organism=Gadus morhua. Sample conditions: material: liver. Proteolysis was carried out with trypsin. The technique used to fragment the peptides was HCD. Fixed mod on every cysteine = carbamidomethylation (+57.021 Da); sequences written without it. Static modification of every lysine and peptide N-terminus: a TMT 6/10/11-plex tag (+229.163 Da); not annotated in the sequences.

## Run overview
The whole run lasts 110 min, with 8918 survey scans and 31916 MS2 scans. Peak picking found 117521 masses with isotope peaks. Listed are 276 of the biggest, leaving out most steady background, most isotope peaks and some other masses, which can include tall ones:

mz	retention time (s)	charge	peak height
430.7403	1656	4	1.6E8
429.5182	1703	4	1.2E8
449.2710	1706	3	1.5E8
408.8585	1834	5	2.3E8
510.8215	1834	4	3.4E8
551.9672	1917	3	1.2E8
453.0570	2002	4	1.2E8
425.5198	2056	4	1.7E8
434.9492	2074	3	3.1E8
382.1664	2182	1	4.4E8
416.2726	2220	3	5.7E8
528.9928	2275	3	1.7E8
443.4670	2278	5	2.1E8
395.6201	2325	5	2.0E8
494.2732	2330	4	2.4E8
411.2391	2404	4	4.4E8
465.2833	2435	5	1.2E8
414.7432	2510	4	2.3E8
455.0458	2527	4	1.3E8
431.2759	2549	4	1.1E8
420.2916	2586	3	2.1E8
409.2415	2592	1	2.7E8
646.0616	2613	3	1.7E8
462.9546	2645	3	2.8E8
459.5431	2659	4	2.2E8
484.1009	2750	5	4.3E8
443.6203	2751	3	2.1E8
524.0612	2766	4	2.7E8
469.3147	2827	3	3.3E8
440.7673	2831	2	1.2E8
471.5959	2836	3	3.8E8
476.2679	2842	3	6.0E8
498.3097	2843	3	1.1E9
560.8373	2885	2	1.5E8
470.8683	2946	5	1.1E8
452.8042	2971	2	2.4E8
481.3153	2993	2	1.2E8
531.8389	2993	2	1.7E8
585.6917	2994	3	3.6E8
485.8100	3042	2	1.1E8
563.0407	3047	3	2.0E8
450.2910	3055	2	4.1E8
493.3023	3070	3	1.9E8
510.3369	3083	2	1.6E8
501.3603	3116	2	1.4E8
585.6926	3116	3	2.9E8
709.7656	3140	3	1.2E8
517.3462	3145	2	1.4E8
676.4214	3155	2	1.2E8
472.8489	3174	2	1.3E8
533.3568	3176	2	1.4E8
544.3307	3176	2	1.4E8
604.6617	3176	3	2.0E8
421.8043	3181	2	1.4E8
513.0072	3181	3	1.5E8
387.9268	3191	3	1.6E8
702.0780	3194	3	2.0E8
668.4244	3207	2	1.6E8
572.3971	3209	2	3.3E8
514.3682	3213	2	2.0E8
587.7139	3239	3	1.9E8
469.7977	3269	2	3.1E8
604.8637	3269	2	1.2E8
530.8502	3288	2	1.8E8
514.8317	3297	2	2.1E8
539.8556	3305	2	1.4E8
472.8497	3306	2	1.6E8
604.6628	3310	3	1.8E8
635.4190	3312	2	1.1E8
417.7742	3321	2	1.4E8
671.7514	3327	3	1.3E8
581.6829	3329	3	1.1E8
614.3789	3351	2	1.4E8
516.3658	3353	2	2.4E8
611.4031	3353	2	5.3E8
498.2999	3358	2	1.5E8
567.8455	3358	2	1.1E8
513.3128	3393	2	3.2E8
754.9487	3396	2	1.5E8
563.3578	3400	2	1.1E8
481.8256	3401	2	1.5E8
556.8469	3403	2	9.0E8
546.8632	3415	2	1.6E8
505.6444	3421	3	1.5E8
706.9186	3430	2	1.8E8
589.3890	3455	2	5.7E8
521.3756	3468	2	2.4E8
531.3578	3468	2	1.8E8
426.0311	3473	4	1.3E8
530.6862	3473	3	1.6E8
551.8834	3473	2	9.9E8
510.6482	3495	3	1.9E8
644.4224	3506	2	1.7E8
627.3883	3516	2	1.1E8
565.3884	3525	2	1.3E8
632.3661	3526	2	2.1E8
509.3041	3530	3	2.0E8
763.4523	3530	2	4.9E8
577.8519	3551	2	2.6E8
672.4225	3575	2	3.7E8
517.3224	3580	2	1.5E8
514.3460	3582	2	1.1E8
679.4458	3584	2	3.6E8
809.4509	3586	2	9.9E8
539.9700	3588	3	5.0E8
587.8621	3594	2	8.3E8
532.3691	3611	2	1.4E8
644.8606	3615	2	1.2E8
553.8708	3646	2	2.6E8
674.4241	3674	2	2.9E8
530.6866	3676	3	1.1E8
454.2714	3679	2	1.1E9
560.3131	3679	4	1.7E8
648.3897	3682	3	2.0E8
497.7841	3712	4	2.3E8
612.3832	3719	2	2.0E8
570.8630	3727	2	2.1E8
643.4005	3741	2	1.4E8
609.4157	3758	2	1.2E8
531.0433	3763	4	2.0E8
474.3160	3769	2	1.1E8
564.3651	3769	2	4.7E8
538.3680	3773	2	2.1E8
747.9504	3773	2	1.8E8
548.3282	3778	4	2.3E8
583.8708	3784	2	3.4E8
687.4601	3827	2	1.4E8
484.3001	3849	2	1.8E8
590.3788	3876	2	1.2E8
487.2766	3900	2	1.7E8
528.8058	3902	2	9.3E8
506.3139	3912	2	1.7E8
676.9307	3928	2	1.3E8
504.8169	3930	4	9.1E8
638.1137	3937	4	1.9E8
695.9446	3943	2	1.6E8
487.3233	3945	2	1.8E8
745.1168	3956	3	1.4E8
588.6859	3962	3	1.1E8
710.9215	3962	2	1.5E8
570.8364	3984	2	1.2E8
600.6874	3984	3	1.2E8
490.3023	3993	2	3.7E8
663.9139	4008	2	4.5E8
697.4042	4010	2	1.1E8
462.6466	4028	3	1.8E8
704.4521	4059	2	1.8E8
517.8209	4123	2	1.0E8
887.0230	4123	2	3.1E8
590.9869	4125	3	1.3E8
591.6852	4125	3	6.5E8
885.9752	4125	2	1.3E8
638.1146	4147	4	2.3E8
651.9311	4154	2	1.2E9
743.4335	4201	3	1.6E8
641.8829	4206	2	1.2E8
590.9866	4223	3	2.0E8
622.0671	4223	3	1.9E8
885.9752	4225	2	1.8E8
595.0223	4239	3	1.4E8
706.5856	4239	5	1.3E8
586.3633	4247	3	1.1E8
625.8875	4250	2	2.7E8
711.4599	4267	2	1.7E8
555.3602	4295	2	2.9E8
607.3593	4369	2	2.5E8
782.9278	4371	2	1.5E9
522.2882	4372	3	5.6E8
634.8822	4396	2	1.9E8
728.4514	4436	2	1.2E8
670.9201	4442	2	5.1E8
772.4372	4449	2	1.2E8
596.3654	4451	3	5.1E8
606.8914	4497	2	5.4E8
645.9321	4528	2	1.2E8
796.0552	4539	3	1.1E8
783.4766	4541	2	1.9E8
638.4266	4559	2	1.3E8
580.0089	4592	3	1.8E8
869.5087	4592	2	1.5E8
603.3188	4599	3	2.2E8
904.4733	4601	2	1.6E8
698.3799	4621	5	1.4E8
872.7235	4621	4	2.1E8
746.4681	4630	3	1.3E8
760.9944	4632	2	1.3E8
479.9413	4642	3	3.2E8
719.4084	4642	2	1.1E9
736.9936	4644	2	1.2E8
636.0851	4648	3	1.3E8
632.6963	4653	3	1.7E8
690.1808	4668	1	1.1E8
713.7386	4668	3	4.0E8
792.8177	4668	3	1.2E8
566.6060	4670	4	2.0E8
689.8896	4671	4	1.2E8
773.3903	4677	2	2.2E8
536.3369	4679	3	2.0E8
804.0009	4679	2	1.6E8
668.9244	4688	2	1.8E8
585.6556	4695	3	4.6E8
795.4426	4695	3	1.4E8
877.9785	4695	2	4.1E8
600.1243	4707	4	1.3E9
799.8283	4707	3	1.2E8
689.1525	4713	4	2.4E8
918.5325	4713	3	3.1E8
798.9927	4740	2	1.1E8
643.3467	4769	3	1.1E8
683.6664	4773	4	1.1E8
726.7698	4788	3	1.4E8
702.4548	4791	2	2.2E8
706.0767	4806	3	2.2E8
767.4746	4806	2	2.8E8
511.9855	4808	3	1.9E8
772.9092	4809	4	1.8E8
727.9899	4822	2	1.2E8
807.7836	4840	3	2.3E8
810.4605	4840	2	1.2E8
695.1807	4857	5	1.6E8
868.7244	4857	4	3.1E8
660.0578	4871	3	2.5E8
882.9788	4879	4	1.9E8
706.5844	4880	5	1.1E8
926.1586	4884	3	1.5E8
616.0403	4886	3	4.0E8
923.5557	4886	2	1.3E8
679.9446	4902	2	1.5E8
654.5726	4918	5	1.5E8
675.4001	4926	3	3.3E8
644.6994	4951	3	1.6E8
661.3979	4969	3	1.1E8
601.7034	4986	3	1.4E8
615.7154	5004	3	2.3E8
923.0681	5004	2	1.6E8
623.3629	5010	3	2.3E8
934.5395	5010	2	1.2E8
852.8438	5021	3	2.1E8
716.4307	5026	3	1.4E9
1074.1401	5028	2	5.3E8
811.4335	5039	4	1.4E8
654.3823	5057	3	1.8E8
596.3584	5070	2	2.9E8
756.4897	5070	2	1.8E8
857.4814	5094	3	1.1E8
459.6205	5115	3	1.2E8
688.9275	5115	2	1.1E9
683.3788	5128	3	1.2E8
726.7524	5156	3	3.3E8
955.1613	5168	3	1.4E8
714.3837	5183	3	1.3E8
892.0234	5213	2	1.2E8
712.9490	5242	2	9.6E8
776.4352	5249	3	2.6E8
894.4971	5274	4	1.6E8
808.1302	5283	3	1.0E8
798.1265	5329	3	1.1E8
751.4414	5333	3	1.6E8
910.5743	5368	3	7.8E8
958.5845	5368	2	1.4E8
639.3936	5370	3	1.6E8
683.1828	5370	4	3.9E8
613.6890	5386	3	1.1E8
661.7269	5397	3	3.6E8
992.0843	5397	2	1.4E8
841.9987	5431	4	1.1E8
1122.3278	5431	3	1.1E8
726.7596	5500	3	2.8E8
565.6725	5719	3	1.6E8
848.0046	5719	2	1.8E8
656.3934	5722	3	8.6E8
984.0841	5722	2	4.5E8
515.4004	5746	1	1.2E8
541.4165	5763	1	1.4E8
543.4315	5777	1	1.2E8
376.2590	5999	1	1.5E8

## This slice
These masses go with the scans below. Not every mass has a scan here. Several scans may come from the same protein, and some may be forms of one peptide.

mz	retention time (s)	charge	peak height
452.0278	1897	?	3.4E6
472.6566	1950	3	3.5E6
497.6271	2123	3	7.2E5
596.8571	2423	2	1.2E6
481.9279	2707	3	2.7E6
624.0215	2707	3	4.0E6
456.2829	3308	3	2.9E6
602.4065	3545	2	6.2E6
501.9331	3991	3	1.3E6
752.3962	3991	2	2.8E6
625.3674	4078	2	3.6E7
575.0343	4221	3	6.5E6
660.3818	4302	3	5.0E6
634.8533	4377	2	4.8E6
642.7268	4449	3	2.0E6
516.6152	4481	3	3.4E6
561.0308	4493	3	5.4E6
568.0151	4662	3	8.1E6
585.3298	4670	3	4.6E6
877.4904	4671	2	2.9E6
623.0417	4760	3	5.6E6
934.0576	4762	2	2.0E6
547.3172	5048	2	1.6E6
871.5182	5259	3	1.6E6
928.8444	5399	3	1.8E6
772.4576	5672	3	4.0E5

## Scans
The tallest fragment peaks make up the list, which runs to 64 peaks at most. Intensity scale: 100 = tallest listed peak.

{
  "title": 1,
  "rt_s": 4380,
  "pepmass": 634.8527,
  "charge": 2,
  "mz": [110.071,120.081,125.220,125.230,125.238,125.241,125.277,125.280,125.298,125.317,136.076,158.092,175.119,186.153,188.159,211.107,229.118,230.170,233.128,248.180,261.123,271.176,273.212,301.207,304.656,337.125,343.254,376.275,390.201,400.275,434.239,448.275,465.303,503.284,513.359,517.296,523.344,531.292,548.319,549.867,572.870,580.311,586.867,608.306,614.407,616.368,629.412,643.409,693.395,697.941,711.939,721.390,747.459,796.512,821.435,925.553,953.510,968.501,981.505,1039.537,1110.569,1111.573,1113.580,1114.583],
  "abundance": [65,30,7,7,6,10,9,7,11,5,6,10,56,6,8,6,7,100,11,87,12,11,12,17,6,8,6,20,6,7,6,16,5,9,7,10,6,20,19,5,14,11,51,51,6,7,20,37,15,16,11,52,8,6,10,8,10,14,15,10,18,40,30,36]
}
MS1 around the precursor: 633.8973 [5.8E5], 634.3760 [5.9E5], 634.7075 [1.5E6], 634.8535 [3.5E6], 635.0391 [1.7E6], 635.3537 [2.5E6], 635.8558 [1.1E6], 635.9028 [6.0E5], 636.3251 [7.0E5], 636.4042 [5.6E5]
Peak identities:
- immonium F, 120.081
- immonium Y, 136.076
- y(1)-NH3+, 158.092
- y(1)+, 175.119
- cleaved tag, 230.170
- y(2)-NH3+, 271.176
- a(1)+, 273.212
- b(1)+, 301.207
- y(3)-NH3+, 434.239
- b(2)+, 448.275
- y(4)-NH3+, 531.292
- y(4)+, 548.319
- a(3)+, 580.311
- b(3)+, 608.306
- a(4)+, 693.395
- b(4)+, 721.390
- y(6)+, 821.435
- a(6)+, 953.510
- y(7)+, 968.501
- b(6)+, 981.505
Best candidate: AFCLPYLR
Confidence in the match: very strong, 99%

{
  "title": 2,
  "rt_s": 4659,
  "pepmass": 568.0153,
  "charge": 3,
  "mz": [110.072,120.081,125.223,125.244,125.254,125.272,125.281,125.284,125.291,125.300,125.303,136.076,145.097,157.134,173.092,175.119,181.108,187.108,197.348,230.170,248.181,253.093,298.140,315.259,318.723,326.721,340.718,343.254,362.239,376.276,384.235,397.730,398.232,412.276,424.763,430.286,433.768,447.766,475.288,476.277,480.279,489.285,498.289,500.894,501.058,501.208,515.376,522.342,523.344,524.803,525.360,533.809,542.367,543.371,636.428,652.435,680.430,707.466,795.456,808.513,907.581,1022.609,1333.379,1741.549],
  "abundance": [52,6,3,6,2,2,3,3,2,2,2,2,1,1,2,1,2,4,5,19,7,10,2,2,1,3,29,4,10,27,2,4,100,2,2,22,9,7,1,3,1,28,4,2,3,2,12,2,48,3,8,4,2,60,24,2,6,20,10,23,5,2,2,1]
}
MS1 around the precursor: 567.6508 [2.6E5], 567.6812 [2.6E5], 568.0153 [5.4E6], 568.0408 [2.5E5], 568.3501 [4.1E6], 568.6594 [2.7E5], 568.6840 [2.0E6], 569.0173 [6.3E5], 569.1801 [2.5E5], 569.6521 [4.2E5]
Peak identities:
- immonium H, 110.072
- immonium F, 120.081
- int. TA-CO, 145.097
- int. TA, 173.092
- cleaved tag, 230.170
- int. HD, 253.093
- a(1)+, 315.259
- b(4)++, 340.718
- b(1)+, 343.254
- y(1)+, 376.276
- b(5)++, 398.232
- b(2)-H2O+, 412.276
- b(2)+, 430.286
- b(6)++, 447.766
- b(7)-H2O++, 489.285
- b(7)++, 498.289
- a(3)+, 515.376
- y(2)+, 523.344
- b(8)-H2O++, 524.803
- b(3)-H2O+, 525.360
- b(8)++, 533.809
- b(3)+, 543.371
- y(3)+, 636.428
- a(4)+, 652.435
- b(4)+, 680.430
- y(4)+, 707.466
- b(5)+, 795.456
- y(5)+, 808.513
- y(6)+, 907.581
- y(7)+, 1022.609
Best candidate: ISIHDVTALFK
Confidence in the match: very strong, 99%

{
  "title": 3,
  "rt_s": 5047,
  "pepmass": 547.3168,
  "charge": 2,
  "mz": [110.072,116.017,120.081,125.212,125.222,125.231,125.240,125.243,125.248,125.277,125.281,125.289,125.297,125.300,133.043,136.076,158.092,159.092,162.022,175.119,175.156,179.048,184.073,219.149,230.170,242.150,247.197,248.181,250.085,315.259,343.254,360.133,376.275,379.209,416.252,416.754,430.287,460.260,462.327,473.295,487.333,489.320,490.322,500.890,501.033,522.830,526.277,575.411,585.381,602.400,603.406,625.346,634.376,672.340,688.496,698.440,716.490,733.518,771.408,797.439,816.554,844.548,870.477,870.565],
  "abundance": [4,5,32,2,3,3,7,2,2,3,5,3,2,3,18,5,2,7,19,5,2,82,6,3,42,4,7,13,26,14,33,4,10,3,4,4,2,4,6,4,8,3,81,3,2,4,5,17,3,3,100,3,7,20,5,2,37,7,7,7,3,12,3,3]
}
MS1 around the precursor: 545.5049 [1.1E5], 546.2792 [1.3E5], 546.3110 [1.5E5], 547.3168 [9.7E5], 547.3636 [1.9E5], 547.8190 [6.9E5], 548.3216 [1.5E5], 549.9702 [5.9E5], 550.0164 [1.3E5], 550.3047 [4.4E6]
Peak identities:
- immonium F, 120.081
- immonium C(cam), 133.043
- y(1)+, 179.048
- cleaved tag, 230.170
- int. LQ, 242.150
- y(2)+, 250.085
- a(1)+, 315.259
- b(1)+, 343.254
- y(3)-H2O+, 360.133
- a(2)+, 462.327
- b(2)+, 490.322
- a(3)+, 575.411
- b(3)+, 603.406
- a(4)+, 688.496
- b(4)+, 716.490
- a(5)+, 816.554
- b(5)+, 844.548
Best candidate: IFILQAC
Confidence in the match: very strong, 98%

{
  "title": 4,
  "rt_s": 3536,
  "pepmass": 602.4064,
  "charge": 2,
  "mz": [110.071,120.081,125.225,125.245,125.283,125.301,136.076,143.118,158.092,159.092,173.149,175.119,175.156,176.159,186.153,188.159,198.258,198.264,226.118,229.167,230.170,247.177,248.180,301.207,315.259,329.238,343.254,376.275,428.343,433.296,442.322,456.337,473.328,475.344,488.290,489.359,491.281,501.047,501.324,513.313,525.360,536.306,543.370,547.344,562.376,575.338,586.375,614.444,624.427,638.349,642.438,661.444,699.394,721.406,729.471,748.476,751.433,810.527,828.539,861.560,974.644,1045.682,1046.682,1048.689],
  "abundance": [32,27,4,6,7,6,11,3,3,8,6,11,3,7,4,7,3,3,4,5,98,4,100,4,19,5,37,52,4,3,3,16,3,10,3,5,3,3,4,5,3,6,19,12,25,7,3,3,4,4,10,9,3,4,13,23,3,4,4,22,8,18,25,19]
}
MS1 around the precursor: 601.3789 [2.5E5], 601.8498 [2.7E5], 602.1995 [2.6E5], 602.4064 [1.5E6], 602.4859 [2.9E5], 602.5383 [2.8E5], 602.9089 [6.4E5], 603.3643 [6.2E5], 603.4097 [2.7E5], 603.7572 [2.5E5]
Peak identities:
- cleaved tag, 230.170
- a(1)+, 315.259
- b(1)+, 343.254
- y(1)+, 376.275
- a(2)+, 428.343
- b(2)+, 456.337
- y(2)+, 475.344
- b(3)-H2O+, 525.360
- b(3)+, 543.370
- y(3)+, 562.376
- a(4)+, 614.444
- b(4)-H2O+, 624.427
- b(4)+, 642.438
- y(4)+, 661.444
- b(5)+, 729.471
- y(5)+, 748.476
- b(6)-H2O+, 810.527
- b(6)+, 828.539
- y(6)+, 861.560
Best candidate: LLSVSVK
Confidence in the match: very strong, 99%

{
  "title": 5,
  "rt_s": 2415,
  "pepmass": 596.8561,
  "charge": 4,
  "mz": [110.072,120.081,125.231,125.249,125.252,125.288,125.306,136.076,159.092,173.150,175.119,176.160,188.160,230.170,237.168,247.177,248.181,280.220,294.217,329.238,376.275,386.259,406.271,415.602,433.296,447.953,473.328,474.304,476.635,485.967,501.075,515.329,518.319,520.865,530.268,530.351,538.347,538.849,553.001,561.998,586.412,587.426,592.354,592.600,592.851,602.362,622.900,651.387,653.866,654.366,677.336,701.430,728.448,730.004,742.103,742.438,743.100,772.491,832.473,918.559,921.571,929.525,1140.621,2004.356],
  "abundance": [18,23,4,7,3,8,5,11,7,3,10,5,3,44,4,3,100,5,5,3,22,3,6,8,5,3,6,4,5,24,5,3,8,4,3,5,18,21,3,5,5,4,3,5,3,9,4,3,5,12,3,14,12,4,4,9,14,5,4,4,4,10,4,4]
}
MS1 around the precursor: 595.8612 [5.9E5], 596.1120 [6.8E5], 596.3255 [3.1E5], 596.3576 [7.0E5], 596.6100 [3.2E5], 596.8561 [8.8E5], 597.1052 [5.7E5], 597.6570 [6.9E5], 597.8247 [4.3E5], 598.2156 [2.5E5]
Peak identities:
- y(1)+, 175.119
- cleaved tag, 230.170
- b(1)++, 294.217
- b(5)+++, 415.602
- b(6)+++, 447.953
- y(4)+, 474.304
- b(7)+++, 485.967
- b(8)+++, 518.319
- b(9)+++, 561.998
- b(1)+, 587.426
- precursor-H2O++++, 592.354
- precursor-NH3++++, 592.600
- precursor-NH3++++ 13C, 592.851
- y(5)+, 602.362
- b(5)++, 622.900
- y(6)+, 701.430
- b(7)++, 728.448
- y(7)+, 832.473
- y(8)+, 929.525
- y(10)+, 1140.621
Best candidate: KGNKEPNPMVQLSVR
Confidence in the match: very strong, 98%

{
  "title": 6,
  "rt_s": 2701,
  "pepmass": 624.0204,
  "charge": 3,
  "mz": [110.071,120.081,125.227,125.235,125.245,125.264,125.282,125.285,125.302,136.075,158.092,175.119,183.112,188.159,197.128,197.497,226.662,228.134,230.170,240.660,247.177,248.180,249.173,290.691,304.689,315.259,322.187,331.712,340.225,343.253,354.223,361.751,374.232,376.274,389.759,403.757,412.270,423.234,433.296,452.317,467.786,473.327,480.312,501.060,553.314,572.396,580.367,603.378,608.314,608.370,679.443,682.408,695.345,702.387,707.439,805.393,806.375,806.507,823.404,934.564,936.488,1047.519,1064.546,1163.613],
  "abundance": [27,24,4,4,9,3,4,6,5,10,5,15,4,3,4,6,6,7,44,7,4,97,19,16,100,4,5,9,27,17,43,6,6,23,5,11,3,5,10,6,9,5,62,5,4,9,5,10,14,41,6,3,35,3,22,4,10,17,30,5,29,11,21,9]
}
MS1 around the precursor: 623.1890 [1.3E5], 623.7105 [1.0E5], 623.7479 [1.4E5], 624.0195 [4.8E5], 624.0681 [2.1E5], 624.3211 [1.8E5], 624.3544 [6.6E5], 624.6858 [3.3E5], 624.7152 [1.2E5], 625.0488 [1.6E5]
Peak identities:
- immonium H, 110.071
- immonium F, 120.081
- y(1)-NH3+, 158.092
- y(1)+, 175.119
- int. QV, 228.134
- cleaved tag, 230.170
- b(2)++, 240.660
- b(3)++, 304.689
- a(1)+, 315.259
- y(2)+, 322.187
- b(1)+, 343.253
- b(4)++, 354.223
- b(5)++, 403.757
- y(3)+, 423.234
- a(2)+, 452.317
- b(6)++, 467.786
- b(2)+, 480.312
- y(5)+, 608.314
- b(3)+, 608.370
- a(4)+, 679.443
- y(6)+, 695.345
- b(4)+, 707.439
- y(7)-H2O+, 805.393
- y(7)-NH3+, 806.375
- b(5)+, 806.507
- y(7)+, 823.404
- b(6)+, 934.564
- y(8)+, 936.488
- y(9)-NH3+, 1047.519
- y(9)+, 1064.546
- y(10)+, 1163.613
Best candidate: LHQVVQLQSGQTFR
Confidence in the match: very strong, 99%

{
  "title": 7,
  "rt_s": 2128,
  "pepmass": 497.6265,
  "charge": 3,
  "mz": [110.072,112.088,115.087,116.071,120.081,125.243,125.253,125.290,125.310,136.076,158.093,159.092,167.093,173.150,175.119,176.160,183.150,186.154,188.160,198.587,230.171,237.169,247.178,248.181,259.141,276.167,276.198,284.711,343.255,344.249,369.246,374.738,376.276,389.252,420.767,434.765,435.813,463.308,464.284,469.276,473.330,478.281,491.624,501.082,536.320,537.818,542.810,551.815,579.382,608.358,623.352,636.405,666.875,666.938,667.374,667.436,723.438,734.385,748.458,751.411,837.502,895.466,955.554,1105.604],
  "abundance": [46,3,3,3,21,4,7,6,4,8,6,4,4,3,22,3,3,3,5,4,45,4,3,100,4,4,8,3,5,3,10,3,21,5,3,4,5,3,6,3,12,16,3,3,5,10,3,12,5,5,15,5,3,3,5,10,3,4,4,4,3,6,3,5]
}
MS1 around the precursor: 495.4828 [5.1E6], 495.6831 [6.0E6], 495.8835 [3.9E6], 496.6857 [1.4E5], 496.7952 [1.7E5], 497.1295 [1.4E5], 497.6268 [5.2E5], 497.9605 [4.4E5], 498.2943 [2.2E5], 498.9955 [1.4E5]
Peak identities:
- immonium R-NH3, 112.088
- immonium F, 120.081
- y(1)-NH3+, 158.093
- y(1)+, 175.119
- cleaved tag, 230.171
- y(2)-NH3+, 259.141
- y(2)+, 276.167
- y(3)+, 389.252
- b(6)++, 434.765
- b(7)-H2O++, 469.276
- b(7)++, 478.281
- precursor-H2O+++, 491.624
- y(4)+, 536.320
- b(8)-H2O++, 542.810
- b(8)++, 551.815
- b(3)-NH3+, 579.382
- b(9)++, 608.358
- y(5)+, 623.352
- b(4)-NH3+, 636.405
- b(5)-NH3+, 723.438
- y(6)-NH3+, 734.385
- y(6)+, 751.411
- y(8)+, 895.466
- b(7)+, 955.554
- y(10)+, 1105.604
Best candidate: RPIGSQSFLTR
Confidence in the match: very strong, 99%

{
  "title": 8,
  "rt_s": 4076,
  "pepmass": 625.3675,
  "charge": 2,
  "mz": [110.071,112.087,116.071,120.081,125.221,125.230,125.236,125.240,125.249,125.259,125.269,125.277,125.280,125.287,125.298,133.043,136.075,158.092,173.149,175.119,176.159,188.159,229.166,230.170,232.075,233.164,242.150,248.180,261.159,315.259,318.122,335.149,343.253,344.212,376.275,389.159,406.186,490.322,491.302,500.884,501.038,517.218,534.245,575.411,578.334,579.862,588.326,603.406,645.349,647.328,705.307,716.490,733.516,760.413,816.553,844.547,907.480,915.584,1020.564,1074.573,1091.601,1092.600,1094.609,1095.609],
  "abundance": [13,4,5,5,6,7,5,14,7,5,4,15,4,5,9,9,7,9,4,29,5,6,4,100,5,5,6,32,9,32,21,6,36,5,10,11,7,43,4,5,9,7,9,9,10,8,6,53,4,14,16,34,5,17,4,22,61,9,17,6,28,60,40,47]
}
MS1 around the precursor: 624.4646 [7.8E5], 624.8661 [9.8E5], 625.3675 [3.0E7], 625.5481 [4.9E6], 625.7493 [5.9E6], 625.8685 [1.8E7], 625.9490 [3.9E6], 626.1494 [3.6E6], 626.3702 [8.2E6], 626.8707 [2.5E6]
Relative to scan 3, this peptide measures about 156.10 Da heavier. The peaks in common include that scan's b(1)+, b(2)+, b(3)+, b(4)+ and b(5)+. Moved by the same mass: that scan's y(1)+ to 335.149 (y(2)+ here), y(2)+ to 406.186 (y(3)+ here).
Peak identities:
- immonium R-NH3, 112.087
- immonium F, 120.081
- immonium C(cam), 133.043
- y(1)-NH3+, 158.092
- y(1)+, 175.119
- cleaved tag, 230.170
- int. AC, 232.075
- int. FI-CO, 233.164
- int. LQ, 242.150
- int. FI, 261.159
- a(1)+, 315.259
- y(2)-NH3+, 318.122
- y(2)+, 335.149
- b(1)+, 343.253
- y(3)-NH3+, 389.159
- y(3)+, 406.186
- b(2)+, 490.322
- y(4)-NH3+, 517.218
- y(4)+, 534.245
- a(3)+, 575.411
- b(3)+, 603.406
- y(5)+, 647.328
- b(4)+, 716.490
- y(6)+, 760.413
- a(5)+, 816.553
- b(5)+, 844.547
- y(7)+, 907.480
- b(6)+, 915.584
Best candidate: IFILQACR
Confidence in the match: very strong, 99%

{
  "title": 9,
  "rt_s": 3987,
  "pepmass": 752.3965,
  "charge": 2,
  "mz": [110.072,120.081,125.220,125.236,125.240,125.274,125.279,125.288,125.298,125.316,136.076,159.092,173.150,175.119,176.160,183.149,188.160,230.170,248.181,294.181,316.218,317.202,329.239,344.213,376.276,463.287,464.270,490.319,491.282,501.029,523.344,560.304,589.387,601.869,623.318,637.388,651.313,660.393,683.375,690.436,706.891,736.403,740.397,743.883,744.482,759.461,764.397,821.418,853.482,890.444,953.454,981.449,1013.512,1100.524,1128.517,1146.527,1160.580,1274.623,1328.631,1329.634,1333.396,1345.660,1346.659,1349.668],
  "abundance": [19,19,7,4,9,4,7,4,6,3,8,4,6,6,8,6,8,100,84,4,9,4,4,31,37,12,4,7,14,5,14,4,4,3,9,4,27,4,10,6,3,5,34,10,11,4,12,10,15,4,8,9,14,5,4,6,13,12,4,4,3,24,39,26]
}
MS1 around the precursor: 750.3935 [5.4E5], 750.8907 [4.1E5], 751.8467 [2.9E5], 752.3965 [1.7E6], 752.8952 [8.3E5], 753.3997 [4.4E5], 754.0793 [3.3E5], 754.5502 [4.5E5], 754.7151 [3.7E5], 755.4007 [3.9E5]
Peak identities:
- immonium F, 120.081
- cleaved tag, 230.170
- a(1)+, 316.218
- b(1)+, 344.213
- y(1)+, 376.276
- a(2)+, 463.287
- b(2)+, 491.282
- y(2)+, 523.344
- a(3)+, 623.318
- b(3)+, 651.313
- y(3)+, 683.375
- a(4)+, 736.403
- y(4)+, 740.397
- precursor-NH3++, 743.883
- b(4)+, 764.397
- b(5)+, 821.418
- y(5)+, 853.482
- a(6)+, 953.454
- b(6)+, 981.449
- y(6)+, 1013.512
- a(7)+, 1100.524
- b(7)+, 1128.517
- y(7)+, 1160.580
Best candidate: NFCLGCFK
Confidence in the match: very strong, 99%

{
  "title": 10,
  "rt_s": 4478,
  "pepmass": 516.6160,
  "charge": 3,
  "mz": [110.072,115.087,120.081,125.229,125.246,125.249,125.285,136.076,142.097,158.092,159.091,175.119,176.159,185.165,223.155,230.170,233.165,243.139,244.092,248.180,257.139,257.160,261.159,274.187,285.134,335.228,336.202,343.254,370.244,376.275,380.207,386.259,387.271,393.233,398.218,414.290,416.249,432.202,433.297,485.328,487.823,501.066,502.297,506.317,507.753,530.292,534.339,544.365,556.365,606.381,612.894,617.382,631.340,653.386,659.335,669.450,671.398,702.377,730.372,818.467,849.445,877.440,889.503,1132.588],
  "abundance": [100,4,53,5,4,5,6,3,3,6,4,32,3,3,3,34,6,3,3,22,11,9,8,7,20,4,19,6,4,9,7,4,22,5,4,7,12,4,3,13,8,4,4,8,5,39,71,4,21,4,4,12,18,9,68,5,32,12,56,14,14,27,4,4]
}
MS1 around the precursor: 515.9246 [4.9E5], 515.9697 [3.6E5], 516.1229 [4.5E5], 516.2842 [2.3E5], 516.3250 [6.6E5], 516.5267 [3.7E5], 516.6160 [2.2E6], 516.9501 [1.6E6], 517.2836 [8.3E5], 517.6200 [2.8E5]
Peak identities:
- immonium H, 110.072
- immonium F, 120.081
- y(1)-NH3+, 158.092
- immonium W, 159.091
- y(1)+, 175.119
- cleaved tag, 230.170
- int. FL-CO, 233.165
- int. NE, 244.092
- int. FH-CO, 257.139
- y(2)-NH3+, 257.160
- int. FL, 261.159
- y(2)+, 274.187
- int. FH, 285.134
- y(5)++, 336.202
- y(3)-NH3+, 370.244
- y(3)+, 387.271
- int. HFL, 398.218
- b(1)+, 416.249
- int. FHF, 432.202
- a(2)+, 502.297
- b(6)++, 507.753
- b(2)+, 530.292
- y(4)+, 534.339
- a(3)+, 631.340
- b(3)+, 659.335
- y(5)+, 671.398
- a(4)+, 702.377
- b(4)+, 730.372
- y(6)+, 818.467
- a(5)+, 849.445
- b(5)+, 877.440
- y(7)+, 889.503
- y(9)+, 1132.588
Best candidate: WNEAFHFLVR
Confidence in the match: very strong, 99%

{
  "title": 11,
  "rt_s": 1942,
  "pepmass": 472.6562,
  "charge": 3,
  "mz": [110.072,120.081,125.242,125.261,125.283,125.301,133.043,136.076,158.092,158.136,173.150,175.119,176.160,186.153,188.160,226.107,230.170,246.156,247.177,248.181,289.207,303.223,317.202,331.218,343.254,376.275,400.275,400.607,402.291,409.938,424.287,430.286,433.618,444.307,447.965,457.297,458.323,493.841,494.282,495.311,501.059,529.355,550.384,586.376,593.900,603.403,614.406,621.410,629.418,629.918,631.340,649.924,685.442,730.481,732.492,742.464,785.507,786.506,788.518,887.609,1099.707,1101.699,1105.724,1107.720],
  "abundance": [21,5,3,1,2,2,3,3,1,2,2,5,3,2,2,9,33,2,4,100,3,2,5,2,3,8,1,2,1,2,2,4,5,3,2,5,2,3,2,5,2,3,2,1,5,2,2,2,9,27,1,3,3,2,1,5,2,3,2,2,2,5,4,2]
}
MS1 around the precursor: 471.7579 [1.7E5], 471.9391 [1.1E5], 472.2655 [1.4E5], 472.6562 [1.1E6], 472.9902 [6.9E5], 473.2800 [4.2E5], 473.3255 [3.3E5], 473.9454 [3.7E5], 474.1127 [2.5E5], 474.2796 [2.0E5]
Peak identities:
- cleaved tag, 230.170
- a(1)+, 289.207
- b(1)+, 317.202
- y(1)+, 376.275
- a(2)+, 402.291
- b(2)+, 430.286
- y(4)++, 444.307
- y(5)++, 493.841
- b(3)+, 529.355
- y(6)++, 550.384
- b(4)+, 586.376
- y(4)+, 887.609
Best candidate: SLVGKPK
Confidence in the match: strong, 90%

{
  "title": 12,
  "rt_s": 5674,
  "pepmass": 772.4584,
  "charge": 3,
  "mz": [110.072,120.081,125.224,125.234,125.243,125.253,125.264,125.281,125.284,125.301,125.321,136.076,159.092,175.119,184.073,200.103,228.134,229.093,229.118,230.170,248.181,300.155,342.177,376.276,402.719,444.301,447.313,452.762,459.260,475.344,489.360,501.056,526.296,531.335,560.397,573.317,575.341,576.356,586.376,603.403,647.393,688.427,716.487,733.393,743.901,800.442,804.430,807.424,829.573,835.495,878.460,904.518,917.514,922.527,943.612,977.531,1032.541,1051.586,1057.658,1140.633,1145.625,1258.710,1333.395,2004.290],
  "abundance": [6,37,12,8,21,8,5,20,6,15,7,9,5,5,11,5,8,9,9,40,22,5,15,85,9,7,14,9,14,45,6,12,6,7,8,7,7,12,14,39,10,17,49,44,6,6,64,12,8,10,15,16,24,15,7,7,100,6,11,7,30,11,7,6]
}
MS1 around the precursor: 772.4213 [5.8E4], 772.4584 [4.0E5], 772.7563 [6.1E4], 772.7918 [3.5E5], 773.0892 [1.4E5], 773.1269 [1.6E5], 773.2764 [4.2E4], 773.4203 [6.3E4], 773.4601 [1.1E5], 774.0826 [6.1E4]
Peak identities:
- int. IN, 228.134
- int. NN, 229.093
- int. ID, 229.118
- cleaved tag, 230.170
- int. DAI, 300.155
- int. INN, 342.177
- y(1)+, 376.276
- b(2)+, 444.301
- y(2)+, 475.344
- b(3)+, 531.335
- y(3)-NH3+, 586.376
- y(3)+, 603.403
- y(4)+, 716.487
- b(5)+, 733.393
- b(6)+, 804.430
- y(5)+, 829.573
- b(7)+, 917.514
- y(6)+, 943.612
- b(8)+, 1032.541
- y(7)+, 1057.658
- b(9)+, 1145.625
- b(10)+, 1258.710
Best candidate: TISSDAIDLINNLLQVK
Confidence in the match: very strong, 99%

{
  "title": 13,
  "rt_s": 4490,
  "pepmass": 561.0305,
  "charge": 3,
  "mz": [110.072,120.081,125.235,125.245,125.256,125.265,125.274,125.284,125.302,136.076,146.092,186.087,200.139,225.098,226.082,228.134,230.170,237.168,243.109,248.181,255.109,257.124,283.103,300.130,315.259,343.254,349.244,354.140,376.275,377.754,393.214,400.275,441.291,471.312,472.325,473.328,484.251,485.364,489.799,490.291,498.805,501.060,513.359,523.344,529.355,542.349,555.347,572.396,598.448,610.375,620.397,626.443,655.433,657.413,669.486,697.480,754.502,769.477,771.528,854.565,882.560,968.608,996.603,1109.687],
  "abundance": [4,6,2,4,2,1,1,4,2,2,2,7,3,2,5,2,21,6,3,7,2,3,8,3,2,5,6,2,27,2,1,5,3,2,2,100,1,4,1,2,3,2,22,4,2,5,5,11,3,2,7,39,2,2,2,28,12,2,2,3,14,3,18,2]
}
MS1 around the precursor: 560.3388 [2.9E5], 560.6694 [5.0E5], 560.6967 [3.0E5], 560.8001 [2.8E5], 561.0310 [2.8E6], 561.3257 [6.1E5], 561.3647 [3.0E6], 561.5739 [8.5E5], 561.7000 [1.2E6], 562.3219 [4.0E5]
Peak identities:
- int. GQ, 186.087
- int. NL-CO, 200.139
- int. NL, 228.134
- cleaved tag, 230.170
- y(2)++, 237.168
- int. QN, 243.109
- int. AGQ, 257.124
- int. GQN, 300.130
- a(1)+, 315.259
- b(1)+, 343.254
- y(1)+, 376.275
- b(2)+, 400.275
- y(2)+, 473.328
- a(3)+, 485.364
- b(3)+, 513.359
- y(3)+, 572.396
- a(4)+, 598.448
- b(4)+, 626.443
- a(5)+, 669.486
- b(5)+, 697.480
- b(6)+, 754.502
- a(7)+, 854.565
- b(7)+, 882.560
- a(8)+, 968.608
- b(8)+, 996.603
- b(9)+, 1109.687
Best candidate: IGLLAGQNLVPK
Confidence in the match: very strong, 99%

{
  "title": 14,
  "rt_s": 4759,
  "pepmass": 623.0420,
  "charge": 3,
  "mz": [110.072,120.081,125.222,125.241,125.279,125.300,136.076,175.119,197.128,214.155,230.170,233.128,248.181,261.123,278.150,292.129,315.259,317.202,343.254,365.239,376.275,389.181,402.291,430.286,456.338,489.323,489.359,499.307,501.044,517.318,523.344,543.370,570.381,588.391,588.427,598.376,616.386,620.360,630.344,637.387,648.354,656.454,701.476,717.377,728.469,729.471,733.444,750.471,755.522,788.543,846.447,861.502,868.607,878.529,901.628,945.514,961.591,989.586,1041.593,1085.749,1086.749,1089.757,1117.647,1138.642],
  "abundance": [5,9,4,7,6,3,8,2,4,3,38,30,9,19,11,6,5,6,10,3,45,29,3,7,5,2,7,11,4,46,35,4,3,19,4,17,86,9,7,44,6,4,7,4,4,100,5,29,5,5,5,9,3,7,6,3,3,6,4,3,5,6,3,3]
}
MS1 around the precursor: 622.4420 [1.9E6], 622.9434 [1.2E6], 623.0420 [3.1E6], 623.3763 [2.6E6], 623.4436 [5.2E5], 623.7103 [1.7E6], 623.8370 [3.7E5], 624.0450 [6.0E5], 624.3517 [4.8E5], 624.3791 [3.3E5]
Peak identities:
- immonium F, 120.081
- immonium Y, 136.076
- cleaved tag, 230.170
- int. PY-CO, 233.128
- int. PY, 261.123
- int. YQ, 292.129
- b(1)+, 317.202
- y(1)+, 376.275
- int. PYQ, 389.181
- a(2)+, 402.291
- b(2)+, 430.286
- a(3)+, 489.323
- b(3)-H2O+, 499.307
- b(3)+, 517.318
- y(2)+, 523.344
- a(4)+, 588.391
- b(4)-H2O+, 598.376
- b(4)+, 616.386
- y(3)-NH3+, 620.360
- y(3)+, 637.387
- a(5)+, 701.476
- b(5)+, 729.471
- y(4)-NH3+, 733.444
- y(4)+, 750.471
- y(5)-NH3+, 861.502
- y(5)+, 878.529
- a(7)+, 961.591
- b(7)+, 989.586
- y(6)+, 1041.593
- b(8)+, 1117.647
- y(7)+, 1138.642
Best candidate: SLSVLPYQLNFK
Confidence in the match: very strong, 99%

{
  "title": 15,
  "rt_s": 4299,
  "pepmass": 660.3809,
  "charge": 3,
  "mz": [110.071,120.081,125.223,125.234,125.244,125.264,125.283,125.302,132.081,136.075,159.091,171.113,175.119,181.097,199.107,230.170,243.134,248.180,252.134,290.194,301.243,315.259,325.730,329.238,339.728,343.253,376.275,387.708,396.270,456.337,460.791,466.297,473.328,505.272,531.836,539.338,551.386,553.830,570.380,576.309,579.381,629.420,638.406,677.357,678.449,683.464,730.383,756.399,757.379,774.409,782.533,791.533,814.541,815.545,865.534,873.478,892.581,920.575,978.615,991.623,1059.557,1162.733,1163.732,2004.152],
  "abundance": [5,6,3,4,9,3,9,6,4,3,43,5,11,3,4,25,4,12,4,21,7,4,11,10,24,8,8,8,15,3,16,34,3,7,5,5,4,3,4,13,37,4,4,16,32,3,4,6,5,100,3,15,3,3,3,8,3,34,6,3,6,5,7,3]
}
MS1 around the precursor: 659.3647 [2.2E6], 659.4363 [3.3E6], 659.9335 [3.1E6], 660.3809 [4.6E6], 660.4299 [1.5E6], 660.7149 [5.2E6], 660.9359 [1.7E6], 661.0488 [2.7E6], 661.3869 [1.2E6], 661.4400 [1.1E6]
Peak identities:
- immonium H, 110.071
- immonium W, 159.091
- int. PT-CO, 171.113
- y(1)+, 175.119
- int. PT-H2O, 181.097
- int. PT, 199.107
- cleaved tag, 230.170
- int. LE, 243.134
- b(3)++, 290.194
- a(1)+, 301.243
- b(1)+, 329.238
- b(4)++, 339.728
- y(8)++, 387.708
- b(5)++, 396.270
- b(6)++, 460.791
- b(2)+, 466.297
- y(5)+, 505.272
- a(3)+, 551.386
- b(7)++, 553.830
- y(6)+, 576.309
- b(3)+, 579.381
- y(7)+, 677.357
- b(4)+, 678.449
- y(8)-H2O+, 756.399
- y(8)-NH3+, 757.379
- y(8)+, 774.409
- b(5)+, 791.533
- y(9)+, 873.478
- a(6)+, 892.581
- b(6)+, 920.575
- y(10)+, 1059.557
Best candidate: VHLVLEWVPTASTAAR
Confidence in the match: very strong, 99%

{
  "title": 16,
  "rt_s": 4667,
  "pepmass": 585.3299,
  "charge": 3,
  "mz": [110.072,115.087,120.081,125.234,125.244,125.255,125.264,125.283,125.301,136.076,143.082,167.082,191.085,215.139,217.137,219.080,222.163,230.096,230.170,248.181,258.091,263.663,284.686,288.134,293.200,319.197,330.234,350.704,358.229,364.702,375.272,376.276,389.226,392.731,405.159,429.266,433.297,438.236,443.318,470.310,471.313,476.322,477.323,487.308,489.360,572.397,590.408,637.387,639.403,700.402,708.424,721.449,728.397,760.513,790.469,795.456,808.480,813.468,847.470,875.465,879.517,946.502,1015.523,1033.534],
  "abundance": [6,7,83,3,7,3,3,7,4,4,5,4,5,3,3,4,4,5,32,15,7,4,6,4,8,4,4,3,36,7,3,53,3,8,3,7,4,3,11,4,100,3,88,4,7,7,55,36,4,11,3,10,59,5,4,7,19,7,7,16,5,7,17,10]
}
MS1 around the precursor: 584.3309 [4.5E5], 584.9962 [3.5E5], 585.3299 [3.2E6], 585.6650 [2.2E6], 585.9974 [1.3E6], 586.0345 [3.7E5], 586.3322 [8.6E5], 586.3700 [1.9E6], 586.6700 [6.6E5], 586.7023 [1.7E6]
Peak identities:
- immonium F, 120.081
- int. SM-CO, 191.085
- int. LT, 215.139
- int. SM, 219.080
- int. PC-CO, 230.096
- cleaved tag, 230.170
- int. PC, 258.091
- a(1)+, 330.234
- b(1)+, 358.229
- y(1)+, 376.276
- int. PCF, 405.159
- a(2)+, 443.318
- b(2)+, 471.313
- y(2)+, 477.323
- y(3)-H2O+, 572.397
- y(3)+, 590.408
- a(4)+, 700.402
- y(4)+, 721.449
- b(4)+, 728.397
- y(5)-H2O+, 790.469
- y(5)+, 808.480
- a(5)+, 847.470
- b(5)+, 875.465
- y(6)+, 879.517
- b(6)+, 946.502
- b(7)-H2O+, 1015.523
- b(7)+, 1033.534
Best candidate: QIPCFASMLTK
Confidence in the match: very strong, 99%

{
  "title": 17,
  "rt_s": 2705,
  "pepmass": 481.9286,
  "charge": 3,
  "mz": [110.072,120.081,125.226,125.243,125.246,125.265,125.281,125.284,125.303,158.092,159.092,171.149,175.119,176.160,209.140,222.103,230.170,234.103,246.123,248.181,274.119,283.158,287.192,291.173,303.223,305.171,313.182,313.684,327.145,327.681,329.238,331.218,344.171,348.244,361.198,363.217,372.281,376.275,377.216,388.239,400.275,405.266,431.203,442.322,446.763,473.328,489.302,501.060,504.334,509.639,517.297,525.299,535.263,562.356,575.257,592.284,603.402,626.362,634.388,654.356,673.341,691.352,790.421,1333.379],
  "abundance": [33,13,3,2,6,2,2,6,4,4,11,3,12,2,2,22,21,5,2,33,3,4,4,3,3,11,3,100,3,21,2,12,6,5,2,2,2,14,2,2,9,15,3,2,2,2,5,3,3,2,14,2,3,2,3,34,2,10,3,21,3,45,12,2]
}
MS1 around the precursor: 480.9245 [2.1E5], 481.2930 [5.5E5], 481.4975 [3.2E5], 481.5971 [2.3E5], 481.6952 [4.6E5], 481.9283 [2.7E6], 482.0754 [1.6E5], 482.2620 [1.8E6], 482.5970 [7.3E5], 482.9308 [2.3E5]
Peak identities:
- immonium H, 110.072
- y(1)-NH3+, 158.092
- immonium W, 159.092
- y(1)+, 175.119
- cleaved tag, 230.170
- int. SW-CO, 246.123
- int. SW, 274.119
- a(1)+, 303.223
- b(3)++, 327.681
- b(1)+, 331.218
- y(2)-NH3+, 344.171
- y(2)+, 361.198
- b(4)++, 377.216
- y(3)-NH3+, 431.203
- a(2)+, 489.302
- b(2)+, 517.297
- y(4)+, 535.263
- y(5)-NH3+, 575.257
- y(5)+, 592.284
- a(3)+, 626.362
- b(3)+, 654.356
- y(6)-H2O+, 673.341
- y(6)+, 691.352
- y(7)+, 790.421
Best candidate: TWHVVGSSWR
Confidence in the match: very strong, 99%

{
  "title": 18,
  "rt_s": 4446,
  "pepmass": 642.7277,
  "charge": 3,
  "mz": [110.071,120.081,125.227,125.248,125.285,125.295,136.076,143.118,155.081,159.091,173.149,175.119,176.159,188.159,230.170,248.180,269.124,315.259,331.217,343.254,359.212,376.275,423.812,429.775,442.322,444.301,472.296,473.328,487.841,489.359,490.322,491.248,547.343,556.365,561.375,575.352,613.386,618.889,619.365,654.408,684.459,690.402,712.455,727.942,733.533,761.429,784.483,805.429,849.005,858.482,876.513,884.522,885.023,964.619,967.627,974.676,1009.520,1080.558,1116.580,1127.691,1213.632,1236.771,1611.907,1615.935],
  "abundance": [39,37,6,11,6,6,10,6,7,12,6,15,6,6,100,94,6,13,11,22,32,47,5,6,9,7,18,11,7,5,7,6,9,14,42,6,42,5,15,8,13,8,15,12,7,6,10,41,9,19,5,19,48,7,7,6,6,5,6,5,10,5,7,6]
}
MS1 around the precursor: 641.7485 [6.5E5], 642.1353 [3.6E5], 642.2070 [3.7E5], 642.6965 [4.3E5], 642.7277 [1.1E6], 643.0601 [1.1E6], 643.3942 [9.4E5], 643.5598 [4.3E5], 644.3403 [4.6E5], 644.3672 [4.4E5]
Peak identities:
- immonium F, 120.081
- cleaved tag, 230.170
- a(1)+, 331.217
- b(1)+, 359.212
- y(1)+, 376.275
- y(3)++, 423.812
- a(2)+, 444.301
- b(2)+, 472.296
- y(5)++, 487.841
- y(6)++, 561.375
- y(7)++, 618.889
- b(3)+, 619.365
- y(8)++, 654.408
- b(4)+, 690.402
- y(9)++, 727.942
- y(2)+, 733.533
- y(10)++, 784.483
- b(5)+, 805.429
- y(5)+, 974.676
- b(7)+, 1009.520
- b(8)+, 1080.558
- y(7)+, 1236.771
Best candidate: ELFADFGALKK
Confidence in the match: very strong, 99%

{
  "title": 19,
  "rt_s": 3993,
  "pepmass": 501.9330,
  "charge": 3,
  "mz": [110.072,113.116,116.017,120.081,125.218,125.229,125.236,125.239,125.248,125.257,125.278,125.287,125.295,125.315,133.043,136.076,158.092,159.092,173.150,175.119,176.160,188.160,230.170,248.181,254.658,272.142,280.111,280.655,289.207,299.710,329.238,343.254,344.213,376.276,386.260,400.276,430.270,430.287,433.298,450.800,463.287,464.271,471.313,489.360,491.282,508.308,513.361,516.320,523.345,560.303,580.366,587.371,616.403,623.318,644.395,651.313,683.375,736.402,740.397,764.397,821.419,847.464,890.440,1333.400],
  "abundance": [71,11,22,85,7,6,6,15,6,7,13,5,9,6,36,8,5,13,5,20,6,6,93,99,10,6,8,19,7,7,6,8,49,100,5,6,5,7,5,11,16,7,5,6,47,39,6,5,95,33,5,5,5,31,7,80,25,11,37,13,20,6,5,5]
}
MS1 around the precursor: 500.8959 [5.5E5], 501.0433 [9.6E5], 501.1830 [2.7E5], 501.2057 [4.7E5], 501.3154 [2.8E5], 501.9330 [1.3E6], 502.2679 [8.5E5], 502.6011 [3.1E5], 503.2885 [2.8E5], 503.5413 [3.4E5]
Same neutral mass as scan 9, in a different charge state and at about the same time. Recurring here: scan 9's b(2)+, b(3)+, b(4)+, b(5)+, y(1)+, y(2)+, y(3)+ and y(4)+.
Peak identities:
- immonium F, 120.081
- immonium C(cam), 133.043
- cleaved tag, 230.170
- b(1)+, 344.213
- y(1)+, 376.276
- a(2)+, 463.287
- b(2)+, 491.282
- y(2)+, 523.345
- a(3)+, 623.318
- b(3)+, 651.313
- y(3)+, 683.375
- a(4)+, 736.402
- y(4)+, 740.397
- b(4)+, 764.397
- b(5)+, 821.419
Best candidate: NFCLGCFK
Confidence in the match: very strong, 99%

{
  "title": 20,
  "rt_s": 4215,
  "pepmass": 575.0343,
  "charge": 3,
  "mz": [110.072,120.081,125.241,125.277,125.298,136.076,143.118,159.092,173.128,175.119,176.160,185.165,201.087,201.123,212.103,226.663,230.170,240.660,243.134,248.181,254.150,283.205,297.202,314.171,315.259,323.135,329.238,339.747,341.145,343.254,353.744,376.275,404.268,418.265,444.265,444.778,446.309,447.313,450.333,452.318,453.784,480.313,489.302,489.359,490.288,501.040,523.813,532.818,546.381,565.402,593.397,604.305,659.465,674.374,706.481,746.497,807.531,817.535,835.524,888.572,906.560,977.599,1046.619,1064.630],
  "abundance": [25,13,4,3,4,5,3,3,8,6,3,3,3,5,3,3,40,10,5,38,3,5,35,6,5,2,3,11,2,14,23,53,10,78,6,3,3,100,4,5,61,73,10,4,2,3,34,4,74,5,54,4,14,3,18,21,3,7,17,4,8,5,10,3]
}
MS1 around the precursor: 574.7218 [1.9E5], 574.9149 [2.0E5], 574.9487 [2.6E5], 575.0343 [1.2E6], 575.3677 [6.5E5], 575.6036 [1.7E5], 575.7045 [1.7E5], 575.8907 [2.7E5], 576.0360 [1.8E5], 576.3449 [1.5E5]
Peak identities:
- immonium H, 110.072
- int. SL-CO, 173.128
- int. EA, 201.087
- int. SL, 201.123
- cleaved tag, 230.170
- b(2)++, 240.660
- int. LE, 243.134
- b(3)++, 297.202
- int. LEA, 314.171
- a(1)+, 315.259
- b(1)+, 343.254
- b(4)++, 353.744
- y(1)+, 376.275
- b(5)++, 418.265
- b(6)-H2O++, 444.778
- y(2)+, 447.313
- a(2)+, 452.318
- b(6)++, 453.784
- b(2)+, 480.313
- b(7)++, 489.302
- b(8)-H2O++, 523.813
- b(8)++, 532.818
- y(3)+, 546.381
- a(3)+, 565.402
- b(3)+, 593.397
- y(4)+, 659.465
- b(4)+, 706.481
- y(5)+, 746.497
- a(5)+, 807.531
- y(6)+, 817.535
- b(5)+, 835.524
- y(7)+, 888.572
- b(6)+, 906.560
- b(7)+, 977.599
- b(8)-H2O+, 1046.619
- b(8)+, 1064.630
Best candidate: LHLLEAASLVAK
Confidence in the match: very strong, 99%

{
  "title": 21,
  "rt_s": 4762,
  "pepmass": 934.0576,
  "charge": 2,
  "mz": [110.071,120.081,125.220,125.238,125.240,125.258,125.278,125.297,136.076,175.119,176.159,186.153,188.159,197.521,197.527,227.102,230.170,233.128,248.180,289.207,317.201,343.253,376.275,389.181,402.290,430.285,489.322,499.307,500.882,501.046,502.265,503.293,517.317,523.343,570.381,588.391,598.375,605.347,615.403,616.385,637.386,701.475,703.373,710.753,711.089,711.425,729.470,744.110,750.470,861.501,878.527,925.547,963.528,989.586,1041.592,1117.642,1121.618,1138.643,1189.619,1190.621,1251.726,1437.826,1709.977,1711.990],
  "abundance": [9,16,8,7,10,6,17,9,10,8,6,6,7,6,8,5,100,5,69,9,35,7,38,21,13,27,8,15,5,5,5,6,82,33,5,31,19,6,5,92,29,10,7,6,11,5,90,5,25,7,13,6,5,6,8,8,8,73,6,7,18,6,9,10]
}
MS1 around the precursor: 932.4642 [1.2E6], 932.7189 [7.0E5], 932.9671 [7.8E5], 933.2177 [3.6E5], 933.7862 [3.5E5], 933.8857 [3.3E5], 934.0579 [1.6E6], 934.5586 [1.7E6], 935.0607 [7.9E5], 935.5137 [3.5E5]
Same neutral mass as scan 14, at another charge and at about the same time. The peaks in common include scan 14's b(8)+, y(1)+, y(2)+, y(3)+, y(4)+, y(5)+, y(6)+ and y(7)+.
Peak identities:
- immonium F, 120.081
- immonium Y, 136.076
- cleaved tag, 230.170
- a(1)+, 289.207
- b(1)+, 317.201
- y(1)+, 376.275
- int. PYQ, 389.181
- a(2)+, 402.290
- b(2)+, 430.285
- a(3)+, 489.322
- b(3)-H2O+, 499.307
- int. LPYQ, 502.265
- b(3)+, 517.317
- y(2)+, 523.343
- a(4)+, 588.391
- b(4)-H2O+, 598.375
- b(4)+, 616.385
- y(3)+, 637.386
- a(5)+, 701.475
- b(5)+, 729.470
- y(4)+, 750.470
- y(5)-NH3+, 861.501
- y(5)+, 878.527
- precursor-NH3++, 925.547
- b(7)+, 989.586
- y(6)+, 1041.592
- b(8)+, 1117.642
- y(7)-NH3+, 1121.618
- y(7)+, 1138.643
- y(8)+, 1251.726
- y(10)+, 1437.826
Best candidate: SLSVLPYQLNFK
Confidence in the match: very strong, 99%

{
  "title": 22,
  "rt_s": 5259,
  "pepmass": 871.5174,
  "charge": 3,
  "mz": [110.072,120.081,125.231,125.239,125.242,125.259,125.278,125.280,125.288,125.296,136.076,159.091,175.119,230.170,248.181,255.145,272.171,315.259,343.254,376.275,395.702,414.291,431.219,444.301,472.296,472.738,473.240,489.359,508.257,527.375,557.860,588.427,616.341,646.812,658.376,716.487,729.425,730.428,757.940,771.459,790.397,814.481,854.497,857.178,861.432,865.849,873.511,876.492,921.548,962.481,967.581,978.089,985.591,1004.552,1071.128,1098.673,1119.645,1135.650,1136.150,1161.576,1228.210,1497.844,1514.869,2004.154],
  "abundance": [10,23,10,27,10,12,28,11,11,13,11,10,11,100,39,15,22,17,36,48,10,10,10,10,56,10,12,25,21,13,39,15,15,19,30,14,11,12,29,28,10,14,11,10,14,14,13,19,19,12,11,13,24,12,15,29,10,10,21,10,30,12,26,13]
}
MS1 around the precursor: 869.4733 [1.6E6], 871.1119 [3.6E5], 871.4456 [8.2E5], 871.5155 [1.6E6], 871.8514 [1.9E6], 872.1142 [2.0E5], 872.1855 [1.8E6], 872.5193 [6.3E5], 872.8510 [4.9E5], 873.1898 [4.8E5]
Peak identities:
- immonium W, 159.091
- cleaved tag, 230.170
- a(1)+, 315.259
- b(1)+, 343.254
- y(1)+, 376.275
- a(2)+, 444.301
- b(2)+, 472.296
- y(2)+, 489.359
- y(7)++, 557.860
- y(3)+, 588.427
- b(3)+, 658.376
- y(4)+, 716.487
- y(11)++, 757.940
- b(4)+, 771.459
- y(12)++, 814.481
- b(5)-H2O+, 854.497
- precursor-NH3+++, 865.849
- y(14)++, 921.548
- b(6)-H2O+, 967.581
- y(15)++, 978.089
- b(6)+, 985.591
- b(15)-NH3++, 1004.552
- y(16)++, 1071.128
- b(7)+, 1098.673
- y(17)++, 1135.650
- y(17)++ 13C, 1136.150
- y(11)-NH3+, 1497.844
- y(11)+, 1514.869
Best candidate: LEWLTLLPSTDRLEQVLK
Confidence in the match: very strong, 99%

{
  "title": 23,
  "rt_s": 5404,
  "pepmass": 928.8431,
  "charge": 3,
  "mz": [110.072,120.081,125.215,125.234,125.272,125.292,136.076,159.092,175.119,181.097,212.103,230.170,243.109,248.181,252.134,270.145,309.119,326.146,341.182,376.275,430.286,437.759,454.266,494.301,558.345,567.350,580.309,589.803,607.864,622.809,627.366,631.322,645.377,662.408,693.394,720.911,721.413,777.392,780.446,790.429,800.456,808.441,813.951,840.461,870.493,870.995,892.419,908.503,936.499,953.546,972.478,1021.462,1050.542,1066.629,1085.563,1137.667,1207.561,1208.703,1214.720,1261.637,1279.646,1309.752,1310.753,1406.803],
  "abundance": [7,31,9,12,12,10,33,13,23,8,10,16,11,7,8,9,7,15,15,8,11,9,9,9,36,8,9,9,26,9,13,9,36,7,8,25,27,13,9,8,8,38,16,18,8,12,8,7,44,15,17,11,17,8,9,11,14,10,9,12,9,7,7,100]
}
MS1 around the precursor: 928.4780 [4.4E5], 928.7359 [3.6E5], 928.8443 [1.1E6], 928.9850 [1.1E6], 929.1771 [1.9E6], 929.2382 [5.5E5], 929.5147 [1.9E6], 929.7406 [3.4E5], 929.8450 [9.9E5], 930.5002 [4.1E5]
Peak identities:
- immonium F, 120.081
- immonium Y, 136.076
- y(1)+, 175.119
- cleaved tag, 230.170
- int. QN, 243.109
- int. PTA-H2O, 252.134
- int. PTA, 270.145
- int. PTAA, 341.182
- b(2)+, 430.286
- int. PTAAL, 454.266
- b(3)+, 558.345
- int. PTAALL, 567.350
- y(4)+, 580.309
- b(4)-H2O+, 627.366
- b(4)+, 645.377
- y(5)+, 693.394
- a(5)+, 780.446
- b(5)-H2O+, 790.429
- b(5)+, 808.441
- y(6)+, 840.461
- a(6)+, 908.503
- b(6)+, 936.499
- y(7)+, 953.546
- b(7)+, 1050.542
- y(8)+, 1066.629
- y(9)+, 1137.667
- y(10)+, 1208.703
- b(9)-H2O+, 1261.637
- b(9)+, 1279.646
- y(11)+, 1309.752
- y(11)+ 13C, 1310.753
- y(12)+, 1406.803
Best candidate: SLQSYQNQTVPTAALLFLYLER
Confidence in the match: very strong, 99%

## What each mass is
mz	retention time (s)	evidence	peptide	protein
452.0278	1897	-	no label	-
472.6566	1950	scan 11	SLVGKPK	casp6
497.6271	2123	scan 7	RPIGSQSFLTR	Four and a half LIM domains protein 1-like (A0A8C4ZBS7)
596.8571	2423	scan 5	KGNKEPNPMVQLSVR	Extended synaptotagmin-1 (A0A8C5A048)
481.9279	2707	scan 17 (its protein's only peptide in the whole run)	TWHVVGSSWR	Beta-microseminoprotein (A0A8C5D0K2) (rests on one peptide)
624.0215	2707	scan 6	LHQVVQLQSGQTFR	Extended synaptotagmin-1 (A0A8C5A048)
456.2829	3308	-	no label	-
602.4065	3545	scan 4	LLSVSVK	Extended synaptotagmin-1 (A0A8C5A048)
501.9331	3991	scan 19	NFCLGCFK	Four and a half LIM domains protein 1-like (A0A8C4ZBS7)
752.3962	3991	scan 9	NFCLGCFK	Four and a half LIM domains protein 1-like (A0A8C4ZBS7)
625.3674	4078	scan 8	IFILQACR	casp6
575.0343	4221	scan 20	LHLLEAASLVAK	Extended synaptotagmin-1 (A0A8C5A048)
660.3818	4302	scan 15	VHLVLEWVPTASTAAR	Extended synaptotagmin-1 (A0A8C5A048)
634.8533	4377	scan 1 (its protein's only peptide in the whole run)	AFCLPYLR	urod (rests on one peptide)
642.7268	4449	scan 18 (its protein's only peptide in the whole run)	ELFADFGALKK	THO complex subunit 4-like (A0A8C5AT86) (rests on one peptide)
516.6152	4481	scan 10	WNEAFHFLVR	Extended synaptotagmin-1 (A0A8C5A048)
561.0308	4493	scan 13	IGLLAGQNLVPK	Extended synaptotagmin-1 (A0A8C5A048)
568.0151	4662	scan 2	ISIHDVTALFK	casp6
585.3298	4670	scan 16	QIPCFASMLTK	a variant or close relative of casp6
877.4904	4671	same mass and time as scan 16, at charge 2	QIPCFASMLTK	a variant or close relative of casp6
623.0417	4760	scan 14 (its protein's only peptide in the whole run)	SLSVLPYQLNFK	RNA-binding protein NOB1 (A0A8C5CEB0) (rests on one peptide)
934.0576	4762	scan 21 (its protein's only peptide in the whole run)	SLSVLPYQLNFK	RNA-binding protein NOB1 (A0A8C5CEB0) (rests on one peptide)
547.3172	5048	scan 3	IFILQAC	casp6
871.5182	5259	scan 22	LEWLTLLPSTDRLEQVLK	Extended synaptotagmin-1 (A0A8C5A048)
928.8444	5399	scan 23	SLQSYQNQTVPTAALLFLYLER	Extended synaptotagmin-1 (A0A8C5A048)
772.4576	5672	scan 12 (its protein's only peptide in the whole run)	TISSDAIDLINNLLQVK	Serine/threonine-protein kinase (A0A8C4Z707) (rests on one peptide)

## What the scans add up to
- Scans 2, 3, 8, 11 and 16: 5 peptides of Caspase-6 (casp6, A0A8C4ZQQ0) or of its close relatives.
- Scans 4, 5, 6, 10, 13, 15, 20, 22 and 23: 9 peptides of Extended synaptotagmin-1 (A0A8C5A048). These scans cover residues 438-455, 487-501, 630-641, 825-834, 1137-1158, 1501-1512, 1611-1640 and 1868-1874 of its 1913 residues.
- Scans 7, 9 and 19: 2 peptides of Four and a half LIM domains protein 1-like (LOC115546914, A0A8C4ZBS7). These scans cover residues 134-144 and 207-214 of its 279 residues.